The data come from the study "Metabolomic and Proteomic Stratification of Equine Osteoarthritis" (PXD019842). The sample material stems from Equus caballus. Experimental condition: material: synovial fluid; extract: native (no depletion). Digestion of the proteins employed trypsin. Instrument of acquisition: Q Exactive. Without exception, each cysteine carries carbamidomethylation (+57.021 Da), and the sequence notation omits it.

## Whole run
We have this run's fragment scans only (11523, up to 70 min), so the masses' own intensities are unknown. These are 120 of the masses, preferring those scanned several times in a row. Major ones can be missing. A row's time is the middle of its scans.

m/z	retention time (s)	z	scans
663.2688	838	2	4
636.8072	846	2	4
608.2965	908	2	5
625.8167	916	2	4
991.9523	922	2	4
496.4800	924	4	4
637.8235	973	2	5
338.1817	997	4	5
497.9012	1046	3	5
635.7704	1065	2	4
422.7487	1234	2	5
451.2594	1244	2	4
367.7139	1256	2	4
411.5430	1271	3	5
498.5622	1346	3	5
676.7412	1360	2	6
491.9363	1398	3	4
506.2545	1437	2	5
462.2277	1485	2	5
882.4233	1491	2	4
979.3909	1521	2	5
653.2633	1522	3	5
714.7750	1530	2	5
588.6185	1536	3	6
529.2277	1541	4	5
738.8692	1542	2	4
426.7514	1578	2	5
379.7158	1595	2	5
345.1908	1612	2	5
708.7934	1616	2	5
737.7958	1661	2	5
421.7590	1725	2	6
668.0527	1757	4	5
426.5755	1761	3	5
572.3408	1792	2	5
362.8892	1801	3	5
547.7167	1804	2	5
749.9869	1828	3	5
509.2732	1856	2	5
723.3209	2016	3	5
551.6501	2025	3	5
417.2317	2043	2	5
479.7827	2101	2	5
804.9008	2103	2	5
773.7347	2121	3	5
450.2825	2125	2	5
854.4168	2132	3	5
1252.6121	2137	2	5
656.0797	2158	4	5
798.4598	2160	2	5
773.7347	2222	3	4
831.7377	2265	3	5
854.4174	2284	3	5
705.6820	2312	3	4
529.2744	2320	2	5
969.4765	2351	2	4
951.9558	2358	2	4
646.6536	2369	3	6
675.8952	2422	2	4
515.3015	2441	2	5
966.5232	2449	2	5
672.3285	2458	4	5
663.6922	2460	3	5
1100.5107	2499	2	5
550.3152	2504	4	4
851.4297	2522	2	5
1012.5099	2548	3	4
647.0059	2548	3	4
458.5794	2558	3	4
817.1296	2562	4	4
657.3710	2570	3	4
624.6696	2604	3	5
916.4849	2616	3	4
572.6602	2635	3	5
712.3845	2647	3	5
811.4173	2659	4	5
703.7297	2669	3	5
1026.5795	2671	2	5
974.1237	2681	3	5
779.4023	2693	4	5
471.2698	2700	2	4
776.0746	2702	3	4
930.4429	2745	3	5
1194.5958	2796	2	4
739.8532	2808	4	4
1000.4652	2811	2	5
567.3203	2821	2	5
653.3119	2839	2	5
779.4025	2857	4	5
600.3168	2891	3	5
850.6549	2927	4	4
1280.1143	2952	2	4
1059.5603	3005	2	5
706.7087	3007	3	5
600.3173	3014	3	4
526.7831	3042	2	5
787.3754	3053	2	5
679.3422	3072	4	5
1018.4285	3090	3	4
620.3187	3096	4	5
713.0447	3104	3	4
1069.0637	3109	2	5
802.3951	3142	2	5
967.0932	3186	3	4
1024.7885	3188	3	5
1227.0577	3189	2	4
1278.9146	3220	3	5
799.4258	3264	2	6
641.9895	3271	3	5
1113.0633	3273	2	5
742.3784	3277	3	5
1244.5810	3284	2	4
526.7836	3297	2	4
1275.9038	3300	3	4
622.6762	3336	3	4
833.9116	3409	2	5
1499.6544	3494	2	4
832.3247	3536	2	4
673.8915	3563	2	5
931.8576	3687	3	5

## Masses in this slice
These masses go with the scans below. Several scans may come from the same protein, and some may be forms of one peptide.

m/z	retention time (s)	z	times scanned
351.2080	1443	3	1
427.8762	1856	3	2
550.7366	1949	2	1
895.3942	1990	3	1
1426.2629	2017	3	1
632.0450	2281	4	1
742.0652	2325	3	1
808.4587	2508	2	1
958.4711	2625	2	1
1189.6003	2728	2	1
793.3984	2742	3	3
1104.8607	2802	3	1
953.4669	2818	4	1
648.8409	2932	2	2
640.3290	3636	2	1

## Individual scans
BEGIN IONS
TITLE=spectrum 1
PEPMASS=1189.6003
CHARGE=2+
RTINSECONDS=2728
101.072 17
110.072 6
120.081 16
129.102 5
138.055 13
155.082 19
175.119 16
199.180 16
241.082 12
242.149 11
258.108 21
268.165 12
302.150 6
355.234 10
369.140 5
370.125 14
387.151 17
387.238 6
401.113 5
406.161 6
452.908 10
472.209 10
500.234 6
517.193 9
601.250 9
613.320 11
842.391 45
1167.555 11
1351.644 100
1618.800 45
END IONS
Candidate: LLQEEFPGIPSPLDAAVECHR (prob. 90%)
Protein: Hemopexin (HPX, F6X1I8)
Annotation: imm Q 101.07 | imm H 110.07 | imm F 120.08 | PG internal 155.08 | y1 175.12 | a2 199.18 | LQ internal 242.15 | QE internal 258.11 | PGI internal 268.17 | FPG internal 302.15 | b3 355.23 | QEE-H2O internal 369.14 | QEE internal 387.15 | EEF internal 406.16 | y3 472.21 | LQEE internal 500.23 | y4 601.25 | b5 613.32 | y7 842.39 | y10 1167.56 | y12 1351.64 | y15 1618.80

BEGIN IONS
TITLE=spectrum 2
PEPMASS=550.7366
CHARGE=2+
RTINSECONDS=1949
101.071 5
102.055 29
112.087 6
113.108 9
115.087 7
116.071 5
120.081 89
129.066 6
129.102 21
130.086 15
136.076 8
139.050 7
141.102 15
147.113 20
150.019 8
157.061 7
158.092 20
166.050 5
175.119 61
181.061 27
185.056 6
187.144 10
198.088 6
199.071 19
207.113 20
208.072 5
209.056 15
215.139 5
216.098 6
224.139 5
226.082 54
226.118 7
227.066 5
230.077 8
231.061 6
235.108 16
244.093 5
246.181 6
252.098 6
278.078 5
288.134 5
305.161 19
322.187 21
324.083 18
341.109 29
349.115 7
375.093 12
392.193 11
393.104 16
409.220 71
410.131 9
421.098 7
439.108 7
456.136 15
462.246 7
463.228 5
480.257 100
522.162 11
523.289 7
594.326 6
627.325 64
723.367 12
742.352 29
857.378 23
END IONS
Candidate: ENDDFASFR (prob. 99%)
Protein: Histidine-rich glycoprotein (hrg, A0A915VF08)
Annotation: a1 102.06 | imm R-NH3 112.09 | imm F 120.08 | y1-NH3 158.09 | y1 175.12 | SF-CO internal 207.11 | a2 216.10 | b2-H2O 226.08 | b2-NH3 227.07 | ND internal 230.08 | DD internal 231.06 | SF internal 235.11 | b2 244.09 | y2-NH3 305.16 | y2 322.19 | b3-H2O 341.11 | y3-NH3 392.19 | y3 409.22 | b4-H2O 456.14 | y4-H2O 462.25 | y4-NH3 463.23 | y4 480.26 | y5 627.33 | y6 742.35 | y7 857.38

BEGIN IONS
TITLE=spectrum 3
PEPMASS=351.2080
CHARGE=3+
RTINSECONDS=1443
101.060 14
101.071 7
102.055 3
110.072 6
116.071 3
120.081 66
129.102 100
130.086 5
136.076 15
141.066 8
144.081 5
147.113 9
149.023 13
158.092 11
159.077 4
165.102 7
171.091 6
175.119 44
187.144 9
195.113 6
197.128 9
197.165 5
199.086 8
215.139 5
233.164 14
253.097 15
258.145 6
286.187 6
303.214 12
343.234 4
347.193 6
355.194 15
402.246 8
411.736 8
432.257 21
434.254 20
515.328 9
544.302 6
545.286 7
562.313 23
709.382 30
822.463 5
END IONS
Candidate: TKIFQMKR (prob. 99%)
Protein: Alpha-2-macroglobulin (A2M, F6RI47)
Annotation: imm Q 101.07 | imm F 120.08 | y1-NH3 158.09 | y1 175.12 | y2-NH3 286.19 | y2 303.21 | b3 343.23 | y5 2+ 355.19 | y6 2+ 411.74 | y3 434.25 | y4-H2O 544.30 | y4-NH3 545.29 | y4 562.31 | y5 709.38 | y6 822.46

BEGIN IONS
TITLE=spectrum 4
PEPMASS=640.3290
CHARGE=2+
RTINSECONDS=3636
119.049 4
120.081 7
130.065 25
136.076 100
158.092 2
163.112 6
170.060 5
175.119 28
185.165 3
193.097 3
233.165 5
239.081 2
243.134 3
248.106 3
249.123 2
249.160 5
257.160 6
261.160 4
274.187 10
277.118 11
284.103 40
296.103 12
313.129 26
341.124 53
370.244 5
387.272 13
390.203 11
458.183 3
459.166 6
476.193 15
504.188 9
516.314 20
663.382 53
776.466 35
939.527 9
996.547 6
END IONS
Candidate: WN[Ammonia-loss]GYLFELVR (prob. 75%)
Protein: Histidine-rich glycoprotein (hrg, A0A915VF08), if the peptide is right
Annotation: imm F 120.08 | imm Y 136.08 | y1-NH3 158.09 | y1 175.12 | LF-CO internal 233.17 | EL internal 243.13 | FE-CO internal 249.12 | y2-NH3 257.16 | LF internal 261.16 | y2 274.19 | FE internal 277.12 | b2 284.10 | a3 313.13 | b3 341.12 | y3-NH3 370.24 | y3 387.27 | LFE internal 390.20 | a4 476.19 | b4 504.19 | y4 516.31 | y5 663.38 | y6 776.47 | y7 939.53 | y8 996.55

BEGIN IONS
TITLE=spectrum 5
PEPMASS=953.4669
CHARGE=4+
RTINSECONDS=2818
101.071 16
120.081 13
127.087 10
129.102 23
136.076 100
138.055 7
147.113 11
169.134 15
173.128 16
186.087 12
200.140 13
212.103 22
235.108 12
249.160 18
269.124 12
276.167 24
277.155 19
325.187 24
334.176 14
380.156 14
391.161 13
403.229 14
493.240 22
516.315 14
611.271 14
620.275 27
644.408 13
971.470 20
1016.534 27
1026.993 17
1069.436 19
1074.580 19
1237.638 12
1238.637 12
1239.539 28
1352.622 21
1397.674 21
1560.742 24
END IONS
Candidate: SLGPHSCSAN[Deamidated]GLGLYLIQGPNLYCYSDVEKLNAAK (prob. 65%)
Protein: Hemopexin (HPX, F6X1I8), if the peptide is right
Annotation: imm Q 101.07 | y1-H2O 129.10 | imm Y 136.08 | y1 147.11 | a2 173.13 | QG internal 186.09 | y2-H2O 200.14 | PN internal 212.10 | LY-CO internal 249.16 | GPN internal 269.12 | LY internal 277.16 | PNL internal 325.19 | GLY internal 334.18 | y4 403.23 | y5 516.32 | b13-H2O 2+ 611.27 | b13 2+ 620.28 | y6 644.41 | y17 2+ 971.47 | y18-NH3 2+ 1026.99 | b11 1069.44 | y10 1074.58 | y11 1237.64 | y11 iso1 1238.64 | b13 1239.54 | b14 1352.62 | y12 1397.67 | y13 1560.74

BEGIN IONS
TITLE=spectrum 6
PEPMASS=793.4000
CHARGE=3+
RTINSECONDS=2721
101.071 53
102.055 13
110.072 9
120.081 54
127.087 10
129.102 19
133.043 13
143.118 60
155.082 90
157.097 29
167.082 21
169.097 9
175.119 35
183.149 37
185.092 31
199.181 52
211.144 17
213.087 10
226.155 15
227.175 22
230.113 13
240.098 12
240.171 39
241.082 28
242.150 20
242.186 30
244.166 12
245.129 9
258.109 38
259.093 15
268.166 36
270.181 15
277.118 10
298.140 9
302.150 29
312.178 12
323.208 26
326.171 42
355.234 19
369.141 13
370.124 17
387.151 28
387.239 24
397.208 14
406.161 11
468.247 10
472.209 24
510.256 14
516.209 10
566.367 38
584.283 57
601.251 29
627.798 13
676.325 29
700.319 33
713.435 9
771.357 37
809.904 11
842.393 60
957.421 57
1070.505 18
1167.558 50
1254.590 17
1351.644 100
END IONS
Same neutral mass as scan 1, in a different charge state and at about the same time. Shared peaks include scan 1's b3, y1, y3, y4, y7, y10 and y12.
Candidate: LLQEEFPGIPSPLDAAVECHR (prob. 99%)
Protein: Hemopexin (HPX, F6X1I8)
Annotation: imm Q 101.07 | imm E 102.06 | imm H 110.07 | imm F 120.08 | PG-CO internal 127.09 | imm C(cam) 133.04 | PG internal 155.08 | PS-CO internal 157.10 | PS-H2O internal 167.08 | y1 175.12 | IP-CO internal 183.15 | PS internal 185.09 | a2 199.18 | IP internal 211.14 | b2 227.18 | QE-CO internal 230.11 | QE-H2O internal 240.10 | EE-H2O internal 241.08 | LQ internal 242.15 | FP internal 245.13 | QE internal 258.11 | EE internal 259.09 | PGI internal 268.17 | EF internal 277.12 | FPG internal 302.15 | y2 312.18 | PLD internal 326.17 | b3 355.23 | QEE-H2O internal 369.14 | QEE internal 387.15 | PLDA internal 397.21 | EEF internal 406.16 | PLDAA internal 468.25 | y3 472.21 | PSPLD internal 510.26 | y10 2+ 584.28 | y4 601.25 | y11 2+ 627.80 | y12 2+ 676.33 | y5 700.32 | y6 771.36 | y15 2+ 809.90 | y7 842.39 | y8 957.42 | y9 1070.51 | y10 1167.56 | y11 1254.59 | y12 1351.64

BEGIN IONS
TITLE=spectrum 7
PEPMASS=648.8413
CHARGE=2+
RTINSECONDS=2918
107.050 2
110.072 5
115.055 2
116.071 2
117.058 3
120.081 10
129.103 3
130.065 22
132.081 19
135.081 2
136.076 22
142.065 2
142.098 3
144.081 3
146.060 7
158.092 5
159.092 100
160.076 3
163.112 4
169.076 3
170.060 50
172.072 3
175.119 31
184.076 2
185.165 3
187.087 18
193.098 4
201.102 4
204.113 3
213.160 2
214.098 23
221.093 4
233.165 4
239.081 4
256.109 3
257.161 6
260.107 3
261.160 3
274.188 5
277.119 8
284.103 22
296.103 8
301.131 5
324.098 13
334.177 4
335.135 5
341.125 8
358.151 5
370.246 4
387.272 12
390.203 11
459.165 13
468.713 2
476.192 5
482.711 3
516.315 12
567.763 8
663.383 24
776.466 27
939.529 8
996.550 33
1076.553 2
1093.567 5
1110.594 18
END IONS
Candidate: WNGYLFELVR (prob. 99%)
Protein: Histidine-rich glycoprotein (hrg, A0A915VF08)
Annotation: imm F 120.08 | imm Y 136.08 | y1-NH3 158.09 | imm W 159.09 | NG internal 172.07 | y1 175.12 | LV-CO internal 185.17 | GY-CO internal 193.10 | LV internal 213.16 | GY internal 221.09 | LF-CO internal 233.17 | y2-NH3 257.16 | LF internal 261.16 | y2 274.19 | FE internal 277.12 | b2-NH3 284.10 | b2 301.13 | GYL internal 334.18 | NGY internal 335.14 | b3-NH3 341.13 | b3 358.15 | y3-NH3 370.25 | y3 387.27 | LFE internal 390.20 | y4 516.32 | y5 663.38 | y6 776.47 | y7 939.53 | y8 996.55 | y9-NH3 1093.57 | y9 1110.59

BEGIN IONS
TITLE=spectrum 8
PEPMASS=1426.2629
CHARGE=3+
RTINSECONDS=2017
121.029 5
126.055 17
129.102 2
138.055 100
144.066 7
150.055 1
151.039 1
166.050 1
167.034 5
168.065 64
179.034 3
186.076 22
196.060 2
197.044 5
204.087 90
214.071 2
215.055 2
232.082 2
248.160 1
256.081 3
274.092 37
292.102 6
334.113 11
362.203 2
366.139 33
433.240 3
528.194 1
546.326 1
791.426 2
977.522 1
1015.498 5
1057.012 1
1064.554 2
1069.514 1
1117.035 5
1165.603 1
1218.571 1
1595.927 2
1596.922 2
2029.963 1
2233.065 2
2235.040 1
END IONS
Candidate: VKDFN[Glycan:HexNAc5Hex4NeuAc2]CTTSSVSSALANTK via the M+1 peak (prob. 90%)
Protein: Histidine-rich glycoprotein (hrg, A0A915VF08)
Annotation: y1-H2O 129.10 | oxonium HexNAc fragment 138.06 | oxonium HexNAc fragment 144.07 | oxonium HexNAc-2H2O 168.07 | oxonium HexNAc-H2O 186.08 | oxonium HexNAc 204.09 | y2 248.16 | oxonium NeuAc-H2O 274.09 | oxonium NeuAc 292.10 | y3 362.20 | oxonium HexHexNAc 366.14 | y4 433.24 | oxonium Hex2HexNAc 528.19 | y5 546.33 | y8 791.43 | y10 977.52 | Y0 2+ 1015.50 | y11 1064.55 | Y1 2+ 1117.04 | y12 1165.60 | Y2 2+ 1218.57 | Y0 2029.96 | Y1 2233.07

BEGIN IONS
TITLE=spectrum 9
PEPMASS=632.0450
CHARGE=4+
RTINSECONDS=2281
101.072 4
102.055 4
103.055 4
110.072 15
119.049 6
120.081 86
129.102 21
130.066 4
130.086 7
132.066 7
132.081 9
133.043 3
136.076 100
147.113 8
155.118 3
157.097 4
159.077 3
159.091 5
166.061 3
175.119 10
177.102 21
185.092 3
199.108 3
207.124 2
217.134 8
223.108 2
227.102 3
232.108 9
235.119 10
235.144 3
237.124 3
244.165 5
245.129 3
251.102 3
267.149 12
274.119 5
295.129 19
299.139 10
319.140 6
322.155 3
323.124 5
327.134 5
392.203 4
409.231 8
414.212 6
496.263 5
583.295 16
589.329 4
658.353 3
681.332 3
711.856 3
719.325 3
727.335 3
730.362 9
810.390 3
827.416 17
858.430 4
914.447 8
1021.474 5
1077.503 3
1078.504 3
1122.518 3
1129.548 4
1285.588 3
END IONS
Candidate: FFTREPQDTYYYSPFSSPHR (prob. 99%)
Protein: Clusterin (CLU, Q29482)
Annotation: imm Q 101.07 | imm E 102.06 | imm H 110.07 | imm F 120.08 | imm Y 136.08 | SP-CO internal 157.10 | y1 175.12 | SP internal 185.09 | EP-CO internal 199.11 | PH-CO internal 207.12 | PF-CO internal 217.13 | YS-CO internal 223.11 | EP internal 227.10 | PH internal 235.12 | PF internal 245.13 | YS internal 251.10 | a2 267.15 | YY-CO internal 299.14 | YY internal 327.13 | y3-NH3 392.20 | y3 409.23 | y7 2+ 414.21 | y4 496.26 | y5 583.30 | b5 681.33 | y6 730.36 | y7-NH3 810.39 | y7 827.42 | y8 914.45 | b8 1021.47 | y9 1077.50 | y9 iso1 1078.50 | b9 1122.52 | b10 1285.59

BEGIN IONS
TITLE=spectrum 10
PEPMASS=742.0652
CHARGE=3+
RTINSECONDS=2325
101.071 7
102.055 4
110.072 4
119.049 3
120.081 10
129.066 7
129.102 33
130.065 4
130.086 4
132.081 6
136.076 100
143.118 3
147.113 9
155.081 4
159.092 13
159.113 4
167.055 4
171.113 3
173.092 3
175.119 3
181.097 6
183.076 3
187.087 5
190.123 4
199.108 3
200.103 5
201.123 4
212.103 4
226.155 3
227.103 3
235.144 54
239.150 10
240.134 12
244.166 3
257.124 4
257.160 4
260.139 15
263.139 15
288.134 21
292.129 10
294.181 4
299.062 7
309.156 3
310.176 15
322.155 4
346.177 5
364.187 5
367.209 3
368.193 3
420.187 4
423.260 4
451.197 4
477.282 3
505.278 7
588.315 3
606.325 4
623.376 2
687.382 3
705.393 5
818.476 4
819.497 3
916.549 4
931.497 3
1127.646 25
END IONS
Candidate: YVTWYQQKPGGPPVTVIYK (prob. 99%)
Protein: Ig-like domain-containing protein (A0A3Q2I2H1)
Annotation: imm Q 101.07 | y1-H2O 129.10 | y1-NH3 130.09 | imm Y 136.08 | y1 147.11 | PG internal 155.08 | imm W 159.09 | VT internal 201.12 | PGG internal 212.10 | KP internal 226.16 | a2 235.14 | QQ internal 257.12 | QK internal 257.16 | TW-CO internal 260.14 | b2 263.14 | TW internal 288.13 | YQ internal 292.13 | PPV internal 294.18 | PGGP internal 309.16 | y2 310.18 | b3-H2O 346.18 | b3 364.19 | YQQ internal 420.19 | y3 423.26 | TWY internal 451.20 | PGGPPV internal 505.28 | y5 623.38 | y7 819.50 | y8 916.55 | y11 1127.65

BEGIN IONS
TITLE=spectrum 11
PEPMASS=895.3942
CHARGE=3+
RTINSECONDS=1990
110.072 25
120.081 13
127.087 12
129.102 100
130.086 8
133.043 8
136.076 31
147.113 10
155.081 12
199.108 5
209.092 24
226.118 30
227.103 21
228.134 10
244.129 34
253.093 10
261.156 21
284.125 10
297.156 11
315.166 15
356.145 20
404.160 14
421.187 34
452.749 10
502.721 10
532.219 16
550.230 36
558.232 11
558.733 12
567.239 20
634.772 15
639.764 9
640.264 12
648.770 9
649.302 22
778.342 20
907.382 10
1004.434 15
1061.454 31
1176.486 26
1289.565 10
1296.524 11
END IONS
Candidate: DKATFGCHDTYVLDGPEEVECNK (prob. 99%)
Protein: Beta-2-glycoprotein 1 (APOH, F6Z041)
Annotation: imm H 110.07 | imm F 120.08 | GP-CO internal 127.09 | y1-H2O 129.10 | y1-NH3 130.09 | imm C(cam) 133.04 | imm Y 136.08 | y1 147.11 | GP internal 155.08 | b2-H2O 226.12 | b2-NH3 227.10 | b2 244.13 | HD internal 253.09 | y2 261.16 | GPE internal 284.13 | b3-H2O 297.16 | b3 315.17 | PEE internal 356.15 | y3-NH3 404.16 | y3 421.19 | y8 2+ 502.72 | y4-H2O 532.22 | y4 550.23 | b10-H2O 2+ 558.23 | b10-H2O 2+ iso1 558.73 | b10 2+ 567.24 | b11-H2O 2+ 639.76 | b11-H2O 2+ iso1 640.26 | b11 2+ 648.77 | y5 649.30 | y6 778.34 | y7 907.38 | y8 1004.43 | y9 1061.45 | y10 1176.49 | y11 1289.57 | b11 1296.52

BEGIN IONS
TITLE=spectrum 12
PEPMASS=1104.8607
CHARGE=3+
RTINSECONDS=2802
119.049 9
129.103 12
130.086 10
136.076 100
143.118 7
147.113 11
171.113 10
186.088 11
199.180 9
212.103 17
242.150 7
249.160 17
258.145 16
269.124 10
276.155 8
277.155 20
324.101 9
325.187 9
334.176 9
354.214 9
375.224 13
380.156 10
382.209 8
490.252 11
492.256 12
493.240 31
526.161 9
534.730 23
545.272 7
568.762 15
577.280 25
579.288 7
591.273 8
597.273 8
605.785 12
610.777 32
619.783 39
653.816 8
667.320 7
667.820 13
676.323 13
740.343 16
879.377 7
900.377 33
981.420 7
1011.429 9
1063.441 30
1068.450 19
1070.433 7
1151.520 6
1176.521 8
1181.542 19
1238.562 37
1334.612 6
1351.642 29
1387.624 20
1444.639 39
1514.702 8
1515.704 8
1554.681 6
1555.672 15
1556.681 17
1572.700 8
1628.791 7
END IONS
Candidate: SLGPHSCSANGLGLYLIQGPNLYCYSDVEK (prob. 99%)
Protein: Hemopexin (HPX, F6X1I8)
Annotation: y1-H2O 129.10 | y1-NH3 130.09 | imm Y 136.08 | LG-CO internal 143.12 | y1 147.11 | LG internal 171.11 | AN internal 186.09 | PN internal 212.10 | IQ internal 242.15 | LY-CO internal 249.16 | b3 258.15 | GPN internal 269.12 | y2 276.16 | LY internal 277.16 | YC internal 324.10 | PNL internal 325.19 | GLY internal 334.18 | y3 375.22 | GPNL internal 382.21 | y4 490.25 | b5 492.26 | CYSD internal 526.16 | b11 2+ 534.73 | y5 577.28 | b6 579.29 | b12 2+ 591.27 | b13-H2O 2+ 610.78 | b13 2+ 619.78 | b14-H2O 2+ 667.32 | b14 2+ 676.32 | y6 740.34 | b9-H2O 879.38 | y7 900.38 | b10 1011.43 | y8 1063.44 | b11 1068.45 | y9 1176.52 | b12 1181.54 | b13 1238.56 | b14-NH3 1334.61 | b14 1351.64 | y11 1387.62 | y12 1444.64 | b15 1514.70 | b15 iso1 1515.70 | y13-H2O 1554.68 | y13-NH3 1555.67 | y13-NH3 iso1 1556.68 | y13 1572.70

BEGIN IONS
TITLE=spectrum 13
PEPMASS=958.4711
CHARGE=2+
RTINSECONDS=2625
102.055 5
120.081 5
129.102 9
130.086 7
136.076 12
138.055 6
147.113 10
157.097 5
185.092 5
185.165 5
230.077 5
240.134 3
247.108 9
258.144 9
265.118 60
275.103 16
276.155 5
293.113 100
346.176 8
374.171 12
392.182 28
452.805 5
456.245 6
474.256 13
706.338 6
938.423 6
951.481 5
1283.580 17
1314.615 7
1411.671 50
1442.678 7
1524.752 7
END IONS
Candidate: EYVLPSFEVQVEPTEK with a sodium ion in place of a proton (+21.982 Da); the site is not settled (prob. 90%)
Protein: Complement C3 (C3, A0A9L0RG95)
Annotation: a1 102.06 | imm F 120.08 | y1-H2O 129.10 | y1-NH3 130.09 | imm Y 136.08 | y1 147.11 | PS-CO internal 157.10 | PS internal 185.09 | y2-H2O 258.14 | a2 265.12 | b2-H2O 275.10 | y2 276.16 | b2 293.11 | b3-H2O 374.17 | b3 392.18 | y4-H2O 456.25 | y4 474.26 | y12 2+ 706.34 | y8 951.48 | y11 1314.62 | y12 1411.67 | b12 1442.68 | y13 1524.75

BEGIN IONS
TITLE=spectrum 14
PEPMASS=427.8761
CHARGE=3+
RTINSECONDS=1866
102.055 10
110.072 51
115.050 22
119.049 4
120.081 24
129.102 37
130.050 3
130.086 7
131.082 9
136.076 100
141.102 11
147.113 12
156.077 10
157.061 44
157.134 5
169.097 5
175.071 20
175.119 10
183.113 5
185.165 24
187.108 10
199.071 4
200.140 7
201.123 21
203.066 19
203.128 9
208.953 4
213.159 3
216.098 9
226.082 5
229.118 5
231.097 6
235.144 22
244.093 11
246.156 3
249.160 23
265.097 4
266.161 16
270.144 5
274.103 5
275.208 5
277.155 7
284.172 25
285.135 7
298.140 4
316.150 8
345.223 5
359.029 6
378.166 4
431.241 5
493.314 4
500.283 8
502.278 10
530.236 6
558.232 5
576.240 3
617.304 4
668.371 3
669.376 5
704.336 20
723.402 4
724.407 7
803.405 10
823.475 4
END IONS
Candidate: SDLYVSDAFHK (prob. 99%)
Protein: Antithrombin-III (SERPINC1, A0A9L0S3J2)
Annotation: imm H 110.07 | imm F 120.08 | y1-H2O 129.10 | y1-NH3 130.09 | imm Y 136.08 | y1 147.11 | VS-H2O internal 169.10 | a2 175.07 | VS internal 187.11 | DL-CO internal 201.12 | b2 203.07 | DL internal 229.12 | LY-CO internal 249.16 | y2-H2O 266.16 | SDA internal 274.10 | LY internal 277.16 | y2 284.17 | FH internal 285.14 | b3-H2O 298.14 | b3 316.15 | y3 431.24 | y4 502.28 | y5 617.30 | y6 704.34 | y7 803.41

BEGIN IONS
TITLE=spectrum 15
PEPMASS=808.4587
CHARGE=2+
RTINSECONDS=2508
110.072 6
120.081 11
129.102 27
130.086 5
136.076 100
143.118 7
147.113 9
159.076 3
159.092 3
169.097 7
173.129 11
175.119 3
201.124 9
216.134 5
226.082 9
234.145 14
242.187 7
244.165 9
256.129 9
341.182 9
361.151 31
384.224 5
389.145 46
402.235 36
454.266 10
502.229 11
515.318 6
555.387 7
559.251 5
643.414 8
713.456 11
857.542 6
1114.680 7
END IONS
Candidate: AN[Ammonia-loss]GYLGTVTIKIPASK (prob. 70%)
Protein: Complement C3 (C3, A0A9L0RG95), if the peptide is right
Annotation: y1-H2O 129.10 | y1-NH3 130.09 | imm Y 136.08 | y1 147.11 | GT internal 159.08 | PA internal 169.10 | TV-CO internal 173.13 | TV internal 201.12 | y2-H2O 216.13 | b3 226.08 | y2 234.15 | IK internal 242.19 | PAS internal 256.13 | a4 361.15 | y4-H2O 384.22 | b4 389.15 | y4 402.24 | b5 502.23 | y5 515.32 | b6 559.25 | y6 643.41 | y8 857.54 | y11 1114.68

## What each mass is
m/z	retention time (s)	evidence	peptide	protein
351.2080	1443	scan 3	TKIFQMKR	A2M
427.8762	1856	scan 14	SDLYVSDAFHK	SERPINC1
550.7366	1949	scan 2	ENDDFASFR	hrg
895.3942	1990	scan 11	DKATFGCHDTYVLDGPEEVECNK	APOH
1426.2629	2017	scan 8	VKDFN[Glycan:HexNAc5Hex4NeuAc2]CTTSSVSSALANTK via the M+1 peak	hrg
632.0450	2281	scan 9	FFTREPQDTYYYSPFSSPHR	CLU
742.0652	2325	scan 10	YVTWYQQKPGGPPVTVIYK	Ig-like domain-containing protein (A0A3Q2I2H1)
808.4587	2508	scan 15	AN[Ammonia-loss]GYLGTVTIKIPASK (uncertain)	Complement C3 (A0A9L0RG95), if the peptide is right
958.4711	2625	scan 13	EYVLPSFEVQVEPTEK with a sodium ion in place of a proton (+21.982 Da) (unlocalised)	Complement C3 (A0A9L0RG95)
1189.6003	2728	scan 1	LLQEEFPGIPSPLDAAVECHR	HPX
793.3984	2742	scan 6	LLQEEFPGIPSPLDAAVECHR	HPX
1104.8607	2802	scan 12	SLGPHSCSANGLGLYLIQGPNLYCYSDVEK	HPX
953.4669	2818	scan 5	SLGPHSCSAN[Deamidated]GLGLYLIQGPNLYCYSDVEKLNAAK (uncertain)	HPX, if the peptide is right
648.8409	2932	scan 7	WNGYLFELVR	hrg
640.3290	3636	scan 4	WN[Ammonia-loss]GYLFELVR (uncertain)	hrg, if the peptide is right

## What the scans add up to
- Scans 1, 6 and 12: 2 peptides of Hemopexin (HPX, F6X1I8). These scans cover residues 133-153 and 412-441 of its 462 residues. Scan 5 may belong here too.
- Scans 2, 7 and 8: 3 peptides of Histidine-rich glycoprotein (hrg, A0A915VF08). These scans cover residues 46-55, 124-142 and 171-179 of its 509 residues. Scan 4 may belong here too.